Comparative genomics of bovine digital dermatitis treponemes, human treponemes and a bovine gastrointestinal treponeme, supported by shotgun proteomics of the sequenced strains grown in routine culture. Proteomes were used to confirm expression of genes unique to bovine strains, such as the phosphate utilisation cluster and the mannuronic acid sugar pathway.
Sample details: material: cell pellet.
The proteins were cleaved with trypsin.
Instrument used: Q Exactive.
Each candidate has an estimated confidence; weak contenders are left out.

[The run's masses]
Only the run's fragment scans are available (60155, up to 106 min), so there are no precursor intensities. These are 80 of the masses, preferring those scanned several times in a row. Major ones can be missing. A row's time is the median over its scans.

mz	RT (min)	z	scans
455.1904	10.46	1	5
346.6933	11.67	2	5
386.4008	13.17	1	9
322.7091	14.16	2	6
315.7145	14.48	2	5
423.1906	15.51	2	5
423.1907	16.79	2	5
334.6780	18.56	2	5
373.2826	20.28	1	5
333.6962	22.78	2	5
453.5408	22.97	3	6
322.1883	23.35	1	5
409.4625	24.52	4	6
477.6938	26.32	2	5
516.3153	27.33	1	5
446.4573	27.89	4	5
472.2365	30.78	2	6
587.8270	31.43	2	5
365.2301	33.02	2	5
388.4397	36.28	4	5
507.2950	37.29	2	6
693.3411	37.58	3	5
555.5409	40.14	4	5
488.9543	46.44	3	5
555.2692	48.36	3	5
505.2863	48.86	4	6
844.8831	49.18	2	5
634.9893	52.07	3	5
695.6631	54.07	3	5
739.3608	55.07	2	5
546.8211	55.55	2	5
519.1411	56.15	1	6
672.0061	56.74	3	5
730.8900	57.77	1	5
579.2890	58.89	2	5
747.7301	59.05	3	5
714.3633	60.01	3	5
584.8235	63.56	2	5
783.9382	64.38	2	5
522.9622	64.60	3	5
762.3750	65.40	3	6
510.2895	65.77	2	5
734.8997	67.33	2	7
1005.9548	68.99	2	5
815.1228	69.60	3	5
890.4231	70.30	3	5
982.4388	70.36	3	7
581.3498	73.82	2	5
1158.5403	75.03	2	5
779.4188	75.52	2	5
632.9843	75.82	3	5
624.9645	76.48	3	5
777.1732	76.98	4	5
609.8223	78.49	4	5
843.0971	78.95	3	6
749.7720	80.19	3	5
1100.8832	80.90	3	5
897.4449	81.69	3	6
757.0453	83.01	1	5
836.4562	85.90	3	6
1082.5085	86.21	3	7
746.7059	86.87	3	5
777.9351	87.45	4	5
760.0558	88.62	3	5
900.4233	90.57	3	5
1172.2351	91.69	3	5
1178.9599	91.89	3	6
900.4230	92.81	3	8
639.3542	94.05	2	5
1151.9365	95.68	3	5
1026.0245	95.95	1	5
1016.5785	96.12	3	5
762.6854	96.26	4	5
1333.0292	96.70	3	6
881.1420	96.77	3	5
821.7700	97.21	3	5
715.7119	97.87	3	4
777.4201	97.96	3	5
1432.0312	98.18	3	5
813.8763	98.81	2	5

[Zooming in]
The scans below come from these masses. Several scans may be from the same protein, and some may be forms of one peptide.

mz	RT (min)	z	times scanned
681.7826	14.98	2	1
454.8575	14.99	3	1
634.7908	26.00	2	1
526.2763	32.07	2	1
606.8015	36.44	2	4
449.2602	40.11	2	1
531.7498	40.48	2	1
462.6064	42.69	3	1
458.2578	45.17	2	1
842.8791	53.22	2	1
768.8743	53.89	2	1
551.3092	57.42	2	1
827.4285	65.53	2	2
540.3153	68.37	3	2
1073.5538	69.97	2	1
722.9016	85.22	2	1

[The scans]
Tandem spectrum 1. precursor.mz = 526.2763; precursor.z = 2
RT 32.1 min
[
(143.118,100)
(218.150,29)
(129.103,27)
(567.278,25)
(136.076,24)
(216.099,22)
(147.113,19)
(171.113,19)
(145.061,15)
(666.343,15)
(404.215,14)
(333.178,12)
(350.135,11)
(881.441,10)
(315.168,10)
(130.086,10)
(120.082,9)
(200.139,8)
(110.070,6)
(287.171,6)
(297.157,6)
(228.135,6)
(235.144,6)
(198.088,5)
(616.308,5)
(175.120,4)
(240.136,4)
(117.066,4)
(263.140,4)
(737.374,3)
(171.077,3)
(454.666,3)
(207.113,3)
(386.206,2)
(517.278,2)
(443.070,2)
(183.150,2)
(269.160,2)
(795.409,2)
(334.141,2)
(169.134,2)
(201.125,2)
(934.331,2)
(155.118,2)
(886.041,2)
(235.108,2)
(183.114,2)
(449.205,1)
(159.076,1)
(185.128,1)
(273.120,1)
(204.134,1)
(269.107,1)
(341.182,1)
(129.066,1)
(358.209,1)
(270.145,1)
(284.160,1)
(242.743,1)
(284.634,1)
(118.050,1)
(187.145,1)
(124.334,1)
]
Match: GLSGAVYADAK (99%)
Peaks accounted for: 147.113 y1; 218.150 y2; 333.178 y3; 404.215 y4; 567.278 y5; 666.343 y6; 881.441 y9; 171.113 b2; 315.168 b4; 386.206 b5; 129.103 y1-H2O; 130.086 y1-NH3; 200.139 y2-H2O; 201.125 y2-NH3; 240.136 b3-H2O; 297.157 b4-H2O; 143.118 a2; 287.171 a4; 358.209 a5; 117.066 int(SG-CO); 129.066 int(GA); 145.061 int(SG); 198.088 int(SGA-H2O); 207.113 int(YA-CO); 216.099 int(SGA); 228.135 int(GAV); 235.108 int(YA); 235.144 int(VY-CO); 263.140 int(VY); 350.135 int(YAD); 449.205 int(VYAD); 136.076 Imm-Y

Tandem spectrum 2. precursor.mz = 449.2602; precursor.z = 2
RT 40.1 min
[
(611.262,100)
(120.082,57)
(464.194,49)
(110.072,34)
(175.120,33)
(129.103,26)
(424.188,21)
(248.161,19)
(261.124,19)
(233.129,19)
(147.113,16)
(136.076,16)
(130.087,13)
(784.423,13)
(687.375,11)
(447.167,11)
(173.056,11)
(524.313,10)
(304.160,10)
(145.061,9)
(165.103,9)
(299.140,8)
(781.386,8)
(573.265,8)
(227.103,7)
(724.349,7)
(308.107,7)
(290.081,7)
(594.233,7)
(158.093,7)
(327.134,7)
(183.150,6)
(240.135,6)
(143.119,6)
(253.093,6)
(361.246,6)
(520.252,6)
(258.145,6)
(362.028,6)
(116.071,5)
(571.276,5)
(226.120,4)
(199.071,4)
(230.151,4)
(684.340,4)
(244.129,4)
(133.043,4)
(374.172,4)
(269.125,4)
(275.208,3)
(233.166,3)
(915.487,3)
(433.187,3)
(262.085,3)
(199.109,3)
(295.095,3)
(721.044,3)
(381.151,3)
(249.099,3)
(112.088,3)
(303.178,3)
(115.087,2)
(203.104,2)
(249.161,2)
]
Match: LPYYITK (99%)
Peaks accounted for: 147.113 y1; 248.161 y2; 361.246 y3; 524.313 y4; 687.375 y5; 784.423 y6; 129.103 y1-H2O; 130.087 y1-NH3; 230.151 y2-H2O; 183.150 a2; 136.076 Imm-Y

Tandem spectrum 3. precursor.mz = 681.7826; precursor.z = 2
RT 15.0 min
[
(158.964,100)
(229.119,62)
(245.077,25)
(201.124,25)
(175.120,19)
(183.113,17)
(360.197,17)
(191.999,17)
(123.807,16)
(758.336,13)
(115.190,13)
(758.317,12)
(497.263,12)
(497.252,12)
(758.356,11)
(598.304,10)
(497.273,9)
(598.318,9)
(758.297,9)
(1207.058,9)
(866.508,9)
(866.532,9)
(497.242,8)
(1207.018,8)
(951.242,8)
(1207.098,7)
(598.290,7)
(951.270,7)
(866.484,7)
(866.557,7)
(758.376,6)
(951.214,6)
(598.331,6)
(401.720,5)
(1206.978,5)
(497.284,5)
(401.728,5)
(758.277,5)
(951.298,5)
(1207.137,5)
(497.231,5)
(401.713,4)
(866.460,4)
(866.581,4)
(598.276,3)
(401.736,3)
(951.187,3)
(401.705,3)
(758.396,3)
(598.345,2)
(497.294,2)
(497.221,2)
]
Match: LDESC(+57.02)C(+57.02)THNAR (99%)
Peaks accounted for: 175.120 y1; 360.197 y3; 497.263 y4; 598.304 y5; 758.336 y6; 229.119 b2; 201.124 a2

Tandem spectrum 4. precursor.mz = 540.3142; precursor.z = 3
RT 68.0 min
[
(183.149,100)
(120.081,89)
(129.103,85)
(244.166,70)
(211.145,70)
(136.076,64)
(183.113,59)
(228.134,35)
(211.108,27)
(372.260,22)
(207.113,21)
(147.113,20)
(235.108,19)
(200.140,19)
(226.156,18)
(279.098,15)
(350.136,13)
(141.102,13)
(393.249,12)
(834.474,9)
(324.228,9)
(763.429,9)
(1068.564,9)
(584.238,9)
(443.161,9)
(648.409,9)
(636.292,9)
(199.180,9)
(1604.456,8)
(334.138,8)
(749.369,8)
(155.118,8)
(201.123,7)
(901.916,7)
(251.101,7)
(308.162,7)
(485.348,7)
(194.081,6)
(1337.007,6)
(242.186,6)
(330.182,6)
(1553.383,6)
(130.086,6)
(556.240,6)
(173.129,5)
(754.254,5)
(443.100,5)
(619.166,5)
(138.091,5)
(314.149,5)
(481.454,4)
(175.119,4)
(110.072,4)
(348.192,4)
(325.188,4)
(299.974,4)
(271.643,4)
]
Match: LNPLLSFADYIKPK (99%)
Peaks accounted for: 147.113 y1; 244.166 y2; 372.260 y3; 485.348 y4; 648.409 y5; 763.429 y6; 834.474 y7; 1068.564 y9; 228.134 b2; 325.188 b3; 129.103 y1-H2O; 130.086 y1-NH3; 226.156 y2-H2O; 211.108 b2-NH3; 308.162 b3-NH3; 200.140 a2; 324.228 int(PLL); 330.182 int(LSF-H2O); 334.138 int(FAD); 348.192 int(LSF); 350.136 int(ADY); 120.081 Imm-F; 136.076 Imm-Y

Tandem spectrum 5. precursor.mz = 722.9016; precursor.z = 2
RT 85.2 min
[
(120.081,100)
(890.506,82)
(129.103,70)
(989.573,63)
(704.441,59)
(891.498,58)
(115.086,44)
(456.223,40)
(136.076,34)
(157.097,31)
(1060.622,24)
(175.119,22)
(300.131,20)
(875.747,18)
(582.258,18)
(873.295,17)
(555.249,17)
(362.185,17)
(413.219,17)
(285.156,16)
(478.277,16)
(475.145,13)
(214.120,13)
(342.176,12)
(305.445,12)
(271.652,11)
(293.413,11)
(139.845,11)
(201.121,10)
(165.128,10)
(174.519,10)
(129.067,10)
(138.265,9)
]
Match: no confident match

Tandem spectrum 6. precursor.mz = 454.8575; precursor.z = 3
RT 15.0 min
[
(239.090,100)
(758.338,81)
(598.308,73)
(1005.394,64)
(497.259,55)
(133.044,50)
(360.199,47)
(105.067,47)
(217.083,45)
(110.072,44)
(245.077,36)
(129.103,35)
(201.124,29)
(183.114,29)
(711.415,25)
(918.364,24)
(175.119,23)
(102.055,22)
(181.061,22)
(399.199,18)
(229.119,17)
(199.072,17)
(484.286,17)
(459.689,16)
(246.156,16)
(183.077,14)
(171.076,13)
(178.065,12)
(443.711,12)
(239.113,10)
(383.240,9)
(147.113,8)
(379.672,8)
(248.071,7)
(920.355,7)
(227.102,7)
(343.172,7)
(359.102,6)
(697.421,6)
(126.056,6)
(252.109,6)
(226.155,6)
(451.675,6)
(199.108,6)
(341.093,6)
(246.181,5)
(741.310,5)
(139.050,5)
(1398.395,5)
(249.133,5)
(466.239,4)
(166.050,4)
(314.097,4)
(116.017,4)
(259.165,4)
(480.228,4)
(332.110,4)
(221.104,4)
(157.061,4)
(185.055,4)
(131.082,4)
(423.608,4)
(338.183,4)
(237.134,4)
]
The same neutral mass as scan 3, in a different charge state and at about the same time. The peaks in common include scan 3's b2, y1, y3, y4, y5 and y6.
Match: LDESC(+57.02)C(+57.02)THNAR (99%)
Peaks accounted for: 175.119 y1; 246.156 y2; 360.199 y3; 497.259 y4; 249.133 y4 2+; 598.308 y5; 758.338 y6; 379.672 y6 2+; 918.364 y7; 459.689 y7 2+; 1005.394 y8; 229.119 b2; 343.172 y3-NH3; 480.228 y4-NH3; 741.310 y6-NH3; 201.124 a2; 199.072 int(ES-H2O); 217.083 int(ES); 221.104 int(TH-H2O); 239.113 int(TH); 245.077 int(DE); 248.071 int(SC(+57.02)); 252.109 int(HN); 314.097 int(DES-H2O); 332.110 int(DES); 102.055 Imm-E; 110.072 Imm-H; 133.044 Imm-C(cam)

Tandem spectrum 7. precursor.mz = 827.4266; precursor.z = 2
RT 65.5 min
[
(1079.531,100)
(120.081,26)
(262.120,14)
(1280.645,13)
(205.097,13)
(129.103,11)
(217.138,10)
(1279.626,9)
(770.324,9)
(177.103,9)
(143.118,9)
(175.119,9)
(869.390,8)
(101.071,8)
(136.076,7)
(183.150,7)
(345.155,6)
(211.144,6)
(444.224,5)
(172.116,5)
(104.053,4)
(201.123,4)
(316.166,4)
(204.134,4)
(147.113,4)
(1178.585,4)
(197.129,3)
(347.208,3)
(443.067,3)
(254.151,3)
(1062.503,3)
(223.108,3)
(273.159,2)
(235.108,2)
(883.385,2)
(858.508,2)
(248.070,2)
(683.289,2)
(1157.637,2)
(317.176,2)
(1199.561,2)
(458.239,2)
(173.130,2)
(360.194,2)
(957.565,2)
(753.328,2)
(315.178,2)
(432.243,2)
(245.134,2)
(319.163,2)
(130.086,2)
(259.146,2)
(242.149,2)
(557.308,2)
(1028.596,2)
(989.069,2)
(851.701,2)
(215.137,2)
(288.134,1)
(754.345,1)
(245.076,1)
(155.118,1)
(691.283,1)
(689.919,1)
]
Match: GFGITVPLVSC(+57.02)YGAGR (99%)
Peaks accounted for: 175.119 y1; 360.194 y4; 683.289 y6; 770.324 y7; 869.390 y8; 1079.531 y10; 1178.585 y11; 1279.626 y12; 205.097 b2; 262.120 b3; 1062.503 y10-NH3; 458.239 b5-H2O; 557.308 b6-H2O; 177.103 a2; 173.130 int(TV-CO); 183.150 int(PL-CO); 197.129 int(VP); 201.123 int(TV); 211.144 int(PL); 215.137 int(IT); 248.070 int(SC(+57.02)); 120.081 Imm-F; 136.076 Imm-Y

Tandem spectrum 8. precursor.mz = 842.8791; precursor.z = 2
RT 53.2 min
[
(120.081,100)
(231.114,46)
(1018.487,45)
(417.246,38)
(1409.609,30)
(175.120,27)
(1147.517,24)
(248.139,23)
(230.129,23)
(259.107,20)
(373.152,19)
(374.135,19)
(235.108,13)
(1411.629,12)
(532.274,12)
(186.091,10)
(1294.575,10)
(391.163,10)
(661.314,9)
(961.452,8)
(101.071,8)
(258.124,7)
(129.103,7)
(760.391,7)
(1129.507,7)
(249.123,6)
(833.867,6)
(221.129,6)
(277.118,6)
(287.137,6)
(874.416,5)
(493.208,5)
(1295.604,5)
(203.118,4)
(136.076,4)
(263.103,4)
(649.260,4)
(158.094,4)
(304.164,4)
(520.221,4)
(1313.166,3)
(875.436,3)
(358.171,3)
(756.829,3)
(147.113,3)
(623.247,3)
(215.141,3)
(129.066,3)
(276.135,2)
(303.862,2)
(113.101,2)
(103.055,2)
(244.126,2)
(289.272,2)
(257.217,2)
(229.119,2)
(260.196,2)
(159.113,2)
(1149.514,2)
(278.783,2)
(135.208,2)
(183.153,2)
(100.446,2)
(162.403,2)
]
Match: QFDFEGSNVEDIER (99%)
Peaks accounted for: 175.120 y1; 304.164 y2; 417.246 y3; 532.274 y4; 661.314 y5; 760.391 y6; 874.416 y7; 961.452 y8; 1018.487 y9; 1147.517 y10; 1294.575 y11; 1409.609 y12; 276.135 b2; 391.163 b3; 158.094 y1-NH3; 287.137 y2-NH3; 1129.507 y10-H2O; 258.124 b2-H2O; 259.107 b2-NH3; 373.152 b3-H2O; 374.135 b3-NH3; 520.221 b4-H2O; 649.260 b5-H2O; 101.071 a1; 248.139 a2; 833.867 precursor-H2O 2+; 229.119 int(VE); 235.108 int(FD-CO); 249.123 int(FE-CO); 263.103 int(FD); 277.118 int(FE); 358.171 int(GSNV); 120.081 Imm-F

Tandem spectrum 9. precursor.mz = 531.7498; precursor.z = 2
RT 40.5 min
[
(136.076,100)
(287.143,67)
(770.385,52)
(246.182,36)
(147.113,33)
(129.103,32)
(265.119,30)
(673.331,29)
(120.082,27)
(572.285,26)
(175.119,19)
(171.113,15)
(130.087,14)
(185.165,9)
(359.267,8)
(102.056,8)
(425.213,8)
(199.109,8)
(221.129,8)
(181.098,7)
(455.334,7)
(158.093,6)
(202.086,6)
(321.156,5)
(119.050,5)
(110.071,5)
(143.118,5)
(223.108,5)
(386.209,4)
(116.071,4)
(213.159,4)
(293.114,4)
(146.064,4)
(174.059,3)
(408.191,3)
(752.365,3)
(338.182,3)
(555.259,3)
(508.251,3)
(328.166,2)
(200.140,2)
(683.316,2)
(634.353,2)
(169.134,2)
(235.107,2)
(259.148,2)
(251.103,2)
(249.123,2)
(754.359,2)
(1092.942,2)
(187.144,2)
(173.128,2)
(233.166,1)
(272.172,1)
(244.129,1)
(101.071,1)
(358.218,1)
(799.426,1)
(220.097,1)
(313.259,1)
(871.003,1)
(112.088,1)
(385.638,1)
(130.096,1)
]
Match: YEPTFSYR (99%)
Peaks accounted for: 175.119 y1; 338.182 y2; 425.213 y3; 572.285 y4; 673.331 y5; 770.385 y6; 293.114 b2; 158.093 y1-NH3; 321.156 y2-NH3; 408.191 y3-NH3; 555.259 y4-NH3; 328.166 y5-H2O 2+; 265.119 a2; 171.113 int(PT-CO); 181.098 int(PT-H2O); 199.109 int(PT); 221.129 int(TF-CO); 223.108 int(SY-CO); 235.107 int(FS); 249.123 int(TF); 251.103 int(SY); 102.056 Imm-E; 112.088 Imm-R-NH3; 120.082 Imm-F; 136.076 Imm-Y

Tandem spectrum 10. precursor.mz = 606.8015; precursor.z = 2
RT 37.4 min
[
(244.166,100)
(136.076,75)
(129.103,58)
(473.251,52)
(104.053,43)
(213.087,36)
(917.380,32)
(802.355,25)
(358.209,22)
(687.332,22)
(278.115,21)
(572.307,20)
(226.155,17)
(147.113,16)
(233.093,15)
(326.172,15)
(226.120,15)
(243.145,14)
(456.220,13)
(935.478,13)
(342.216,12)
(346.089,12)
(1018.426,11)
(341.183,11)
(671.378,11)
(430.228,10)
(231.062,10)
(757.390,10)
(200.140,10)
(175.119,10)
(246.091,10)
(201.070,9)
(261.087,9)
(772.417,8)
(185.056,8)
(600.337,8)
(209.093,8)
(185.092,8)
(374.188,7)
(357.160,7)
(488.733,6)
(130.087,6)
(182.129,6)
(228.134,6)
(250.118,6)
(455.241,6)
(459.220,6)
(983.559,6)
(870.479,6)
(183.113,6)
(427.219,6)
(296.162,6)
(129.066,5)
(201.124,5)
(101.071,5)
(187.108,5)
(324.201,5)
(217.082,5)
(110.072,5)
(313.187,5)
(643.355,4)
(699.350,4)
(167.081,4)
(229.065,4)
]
Match: YNYTAGIGEPK (99%)
Peaks accounted for: 147.113 y1; 244.166 y2; 430.228 y4; 600.337 y6; 671.378 y7; 772.417 y8; 935.478 y9; 278.115 b2; 129.103 y1-H2O; 130.087 y1-NH3; 226.155 y2-H2O; 261.087 b2-NH3; 250.118 a2; 228.134 int(GIG); 136.076 Imm-Y
Likely also present: MNKVPDLTDDDVDNPK [z=3] - 246.091 b2; 358.209 y3; 374.188 b3; 572.307 y5; 687.332 y6; 802.355 y7; 917.380 y8

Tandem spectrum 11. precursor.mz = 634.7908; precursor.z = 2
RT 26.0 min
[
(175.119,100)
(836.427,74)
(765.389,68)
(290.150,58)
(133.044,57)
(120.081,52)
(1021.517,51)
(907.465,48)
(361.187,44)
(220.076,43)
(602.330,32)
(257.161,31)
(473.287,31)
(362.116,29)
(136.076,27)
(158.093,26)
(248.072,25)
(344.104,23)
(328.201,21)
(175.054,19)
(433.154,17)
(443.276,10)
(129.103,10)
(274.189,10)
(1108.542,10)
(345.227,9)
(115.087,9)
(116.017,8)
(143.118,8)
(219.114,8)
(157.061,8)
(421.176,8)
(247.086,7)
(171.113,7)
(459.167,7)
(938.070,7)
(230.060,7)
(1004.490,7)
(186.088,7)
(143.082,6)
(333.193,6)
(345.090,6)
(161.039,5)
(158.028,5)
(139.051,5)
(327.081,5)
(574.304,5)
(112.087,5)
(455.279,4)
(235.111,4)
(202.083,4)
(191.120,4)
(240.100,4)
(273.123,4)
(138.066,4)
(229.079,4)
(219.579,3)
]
Match: C(+57.02)SNAAYEQAVR (99%)
Peaks accounted for: 175.119 y1; 274.189 y2; 345.227 y3; 473.287 y4; 602.330 y5; 765.389 y6; 836.427 y7; 907.465 y8; 1021.517 y9; 1108.542 y10; 248.072 b2; 362.116 b3; 433.154 b4; 158.093 y1-NH3; 257.161 y2-NH3; 328.201 y3-NH3; 455.279 y4-H2O; 1004.490 y9-NH3; 230.060 b2-H2O; 344.104 b3-H2O; 345.090 b3-NH3; 133.044 a1; 220.076 a2; 115.087 int(AA-CO); 143.082 int(AA); 143.118 int(AV-CO); 171.113 int(AV); 186.088 int(NA); 202.083 int(SN); 235.111 int(AY); 273.123 int(SNA); 421.176 int(YEQ); 112.087 Imm-R-NH3; 136.076 Imm-Y

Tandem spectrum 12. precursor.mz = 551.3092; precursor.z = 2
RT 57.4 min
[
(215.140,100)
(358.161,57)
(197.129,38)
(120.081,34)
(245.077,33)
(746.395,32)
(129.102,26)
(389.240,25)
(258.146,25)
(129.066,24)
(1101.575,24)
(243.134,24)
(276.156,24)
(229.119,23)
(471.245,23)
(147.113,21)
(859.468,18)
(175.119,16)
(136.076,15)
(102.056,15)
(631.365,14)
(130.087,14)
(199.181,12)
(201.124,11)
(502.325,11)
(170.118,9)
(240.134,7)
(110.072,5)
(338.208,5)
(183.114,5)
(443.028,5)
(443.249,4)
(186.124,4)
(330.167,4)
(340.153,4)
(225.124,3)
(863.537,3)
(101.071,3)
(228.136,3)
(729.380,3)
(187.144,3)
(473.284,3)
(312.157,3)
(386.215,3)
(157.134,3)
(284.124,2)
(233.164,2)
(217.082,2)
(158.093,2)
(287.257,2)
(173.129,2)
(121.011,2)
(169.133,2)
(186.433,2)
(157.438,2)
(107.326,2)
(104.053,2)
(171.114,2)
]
Match: EILDELIEK (99%)
Peaks accounted for: 147.113 y1; 276.156 y2; 389.240 y3; 502.325 y4; 631.365 y5; 746.395 y6; 243.134 b2; 471.245 b4; 129.102 y1-H2O; 130.087 y1-NH3; 258.146 y2-H2O; 225.124 b2-H2O; 338.208 b3-H2O; 102.056 a1; 215.140 a2; 443.249 a4; 201.124 int(LD-CO); 217.082 int(DE-CO); 229.119 int(LD); 245.077 int(DE); 340.153 int(LDE-H2O); 358.161 int(LDE)

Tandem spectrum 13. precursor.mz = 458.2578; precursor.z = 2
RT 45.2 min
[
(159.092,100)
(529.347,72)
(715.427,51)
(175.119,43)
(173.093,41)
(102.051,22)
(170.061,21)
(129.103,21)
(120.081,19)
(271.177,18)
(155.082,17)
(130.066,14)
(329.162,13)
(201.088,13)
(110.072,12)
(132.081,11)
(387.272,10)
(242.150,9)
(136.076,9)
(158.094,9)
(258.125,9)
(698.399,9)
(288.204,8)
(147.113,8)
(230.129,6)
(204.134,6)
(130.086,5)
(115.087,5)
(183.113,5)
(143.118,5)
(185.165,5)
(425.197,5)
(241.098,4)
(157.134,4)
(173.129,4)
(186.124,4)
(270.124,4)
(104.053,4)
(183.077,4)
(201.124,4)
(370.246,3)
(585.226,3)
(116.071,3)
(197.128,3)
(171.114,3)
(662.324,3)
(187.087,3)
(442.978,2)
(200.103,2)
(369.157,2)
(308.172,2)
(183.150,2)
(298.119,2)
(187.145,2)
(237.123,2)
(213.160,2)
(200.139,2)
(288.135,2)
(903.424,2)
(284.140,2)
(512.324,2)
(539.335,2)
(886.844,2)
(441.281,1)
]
Match: AEWAAVIR (99%)
Peaks accounted for: 175.119 y1; 288.204 y2; 387.272 y3; 529.347 y5; 715.427 y6; 201.088 b2; 158.094 y1-NH3; 271.177 y2-NH3; 370.246 y3-NH3; 441.281 y4-NH3; 512.324 y5-NH3; 698.399 y6-NH3; 183.077 b2-H2O; 369.157 b3-H2O; 173.093 a2; 143.118 int(AV-CO); 171.114 int(AV); 185.165 int(VI-CO); 213.160 int(VI); 230.129 int(WA-CO); 242.150 int(AAV); 258.125 int(WA); 329.162 int(WAA); 159.092 Imm-W

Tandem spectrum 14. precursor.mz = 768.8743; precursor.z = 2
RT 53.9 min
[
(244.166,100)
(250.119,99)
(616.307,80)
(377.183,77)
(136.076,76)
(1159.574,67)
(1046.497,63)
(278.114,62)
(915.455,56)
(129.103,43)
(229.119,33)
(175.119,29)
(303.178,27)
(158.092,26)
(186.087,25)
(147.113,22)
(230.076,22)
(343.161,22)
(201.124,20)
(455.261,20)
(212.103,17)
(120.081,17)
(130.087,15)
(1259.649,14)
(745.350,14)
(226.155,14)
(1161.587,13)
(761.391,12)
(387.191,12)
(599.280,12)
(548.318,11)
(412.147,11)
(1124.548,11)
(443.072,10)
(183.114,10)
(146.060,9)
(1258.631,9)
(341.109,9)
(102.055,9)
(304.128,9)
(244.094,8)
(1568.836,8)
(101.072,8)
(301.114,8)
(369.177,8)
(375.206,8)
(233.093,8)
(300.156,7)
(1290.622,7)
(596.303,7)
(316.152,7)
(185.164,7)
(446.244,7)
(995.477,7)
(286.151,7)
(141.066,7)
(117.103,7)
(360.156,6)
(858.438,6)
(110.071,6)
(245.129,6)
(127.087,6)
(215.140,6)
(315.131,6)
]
Match: IDNAGASFSLDAMPK (99%)
Peaks accounted for: 147.113 y1; 244.166 y2; 375.206 y3; 446.244 y4; 761.391 y7; 229.119 b2; 343.161 b3; 129.103 y1-H2O; 130.087 y1-NH3; 226.155 y2-H2O; 1290.622 y13-H2O; 201.124 a2; 120.081 Imm-F

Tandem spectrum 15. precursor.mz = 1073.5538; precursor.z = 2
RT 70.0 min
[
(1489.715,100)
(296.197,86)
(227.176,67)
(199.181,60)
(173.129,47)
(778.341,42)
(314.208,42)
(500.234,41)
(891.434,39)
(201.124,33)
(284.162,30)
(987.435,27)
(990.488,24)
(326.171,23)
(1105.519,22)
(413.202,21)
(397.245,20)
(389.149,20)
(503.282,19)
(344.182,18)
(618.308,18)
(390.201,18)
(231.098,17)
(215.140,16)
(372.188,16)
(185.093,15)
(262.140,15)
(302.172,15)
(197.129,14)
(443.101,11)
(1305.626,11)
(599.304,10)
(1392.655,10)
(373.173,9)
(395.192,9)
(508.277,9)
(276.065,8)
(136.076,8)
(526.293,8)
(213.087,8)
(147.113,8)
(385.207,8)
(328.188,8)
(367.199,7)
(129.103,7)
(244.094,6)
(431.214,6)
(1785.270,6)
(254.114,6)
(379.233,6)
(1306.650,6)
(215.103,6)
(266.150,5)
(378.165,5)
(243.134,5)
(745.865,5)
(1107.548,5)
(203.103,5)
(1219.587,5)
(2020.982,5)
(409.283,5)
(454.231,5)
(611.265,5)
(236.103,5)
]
Match: LLSITEPSSIDVLC(+57.02)DIQDK (99%)
Peaks accounted for: 147.113 y1; 262.140 y2; 390.201 y3; 503.282 y4; 618.308 y5; 778.341 y6; 891.434 y7; 990.488 y8; 1105.519 y9; 1305.626 y11; 1392.655 y12; 1489.715 y13; 227.176 b2; 314.208 b3; 129.103 y1-H2O; 372.188 y3-H2O; 373.173 y3-NH3; 296.197 b3-H2O; 409.283 b4-H2O; 199.181 a2; 173.129 int(LS-CO); 185.093 int(PS); 197.129 int(IT-H2O); 201.124 int(LS); 203.103 int(TE-CO); 213.087 int(TE-H2O); 215.103 int(DV); 215.140 int(IT); 231.098 int(TE); 244.094 int(QD); 276.065 int(C(+57.02)D); 284.162 int(SIT-H2O); 302.172 int(SIT); 326.171 int(ITE-H2O); 328.188 int(IDV); 344.182 int(ITE); 385.207 int(PSSI); 389.149 int(LC(+57.02)D); 431.214 int(SITE); 500.234 int(PSSID); 599.304 int(PSSIDV)

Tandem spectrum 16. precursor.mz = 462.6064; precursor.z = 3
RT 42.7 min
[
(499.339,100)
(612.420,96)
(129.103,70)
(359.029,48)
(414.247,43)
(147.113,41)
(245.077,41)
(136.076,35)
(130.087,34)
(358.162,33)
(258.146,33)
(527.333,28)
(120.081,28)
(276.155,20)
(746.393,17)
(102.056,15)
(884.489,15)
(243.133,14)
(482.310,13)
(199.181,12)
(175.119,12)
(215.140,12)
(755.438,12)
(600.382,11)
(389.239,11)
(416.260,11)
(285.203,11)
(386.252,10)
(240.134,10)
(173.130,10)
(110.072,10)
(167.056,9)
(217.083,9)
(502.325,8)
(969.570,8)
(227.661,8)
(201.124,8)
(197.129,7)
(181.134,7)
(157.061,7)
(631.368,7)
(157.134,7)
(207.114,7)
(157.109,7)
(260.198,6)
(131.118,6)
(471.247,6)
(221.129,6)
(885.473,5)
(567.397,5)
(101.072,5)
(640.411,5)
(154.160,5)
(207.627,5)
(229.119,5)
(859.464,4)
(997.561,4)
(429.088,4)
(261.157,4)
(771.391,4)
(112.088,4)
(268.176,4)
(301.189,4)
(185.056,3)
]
Relative to scan 12, the neutral mass is about 284.19 Da heavier. The peaks in common include scan 12's y1, y2, y3, y4, y5 and y6. Moved by the same mass: scan 12's b2 to 527.333 (b4 here), b4 to 755.438 (b6 here).
Match: RKEILDELIEK (99%)
Peaks accounted for: 147.113 y1; 276.155 y2; 389.239 y3; 502.325 y4; 631.368 y5; 746.393 y6; 859.464 y7; 285.203 b2; 414.247 b3; 207.627 b3 2+; 527.333 b4; 640.411 b5; 755.438 b6; 884.489 b7; 997.561 b8; 129.103 y1-H2O; 130.087 y1-NH3; 258.146 y2-H2O; 268.176 b2-NH3; 386.252 a3; 499.339 a4; 612.420 a5; 969.570 a8; 358.162 int(LDE); 471.247 int(EILD); 102.056 Imm-E; 112.088 Imm-R-NH3

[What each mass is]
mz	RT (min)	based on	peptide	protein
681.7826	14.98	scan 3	LDESC(+57.02)C(+57.02)THNAR	Acetyltransferase (GNAT) domain protein (A0A0B7GVK6)
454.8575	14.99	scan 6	LDESC(+57.02)C(+57.02)THNAR	Acetyltransferase (GNAT) domain protein (A0A0B7GVK6)
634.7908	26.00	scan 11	C(+57.02)SNAAYEQAVR	Beta-galactosidase (A0AAE6M6U5)
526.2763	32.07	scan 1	GLSGAVYADAK	Beta-galactosidase (A0AAE6M6U5)
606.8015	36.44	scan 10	YNYTAGIGEPK	Beta-galactosidase (A0AAE6M6U5)
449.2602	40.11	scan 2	LPYYITK	Acetyltransferase (GNAT) domain protein (A0A0B7GVK6)
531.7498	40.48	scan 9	YEPTFSYR	Acetyltransferase (GNAT) domain protein (A0A0B7GVK6)
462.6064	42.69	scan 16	RKEILDELIEK	Acetyltransferase (GNAT) domain protein (A0A0B7GVK6)
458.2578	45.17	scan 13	AEWAAVIR	Beta-galactosidase (A0AAE6M6U5)
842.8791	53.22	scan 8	QFDFEGSNVEDIER	Acetyltransferase (GNAT) domain protein (A0A0B7GVK6)
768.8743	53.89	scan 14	IDNAGASFSLDAMPK	Beta-galactosidase (A0AAE6M6U5)
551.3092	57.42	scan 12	EILDELIEK	Acetyltransferase (GNAT) domain protein (A0A0B7GVK6)
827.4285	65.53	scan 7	GFGITVPLVSC(+57.02)YGAGR	Beta-galactosidase (A0AAE6M6U5)
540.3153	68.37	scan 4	LNPLLSFADYIKPK	Acetyltransferase (GNAT) domain protein (A0A0B7GVK6)
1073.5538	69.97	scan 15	LLSITEPSSIDVLC(+57.02)DIQDK	Acetyltransferase (GNAT) domain protein (A0A0B7GVK6)
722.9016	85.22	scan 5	no label	-

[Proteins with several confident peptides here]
- Scans 1, 7, 10, 11, 13 and 14: 6 peptides of Beta-galactosidase (FUT82_03080, A0AAE6M6U5, Treponema phagedenis). These scans cover residues 40-47, 126-136, 186-201, 612-633 and 643-657 of its 866 residues.
- Scans 2, 3, 4, 6, 8, 9, 12, 15 and 16: 8 peptides of Acetyltransferase (GNAT) domain protein (TPHV1_420005, A0A0B7GVK6, Treponema phagedenis). These scans cover residues 43-49, 83-93, 121-128, 156-174, 193-203, 262-275 and 293-306 of its 315 residues.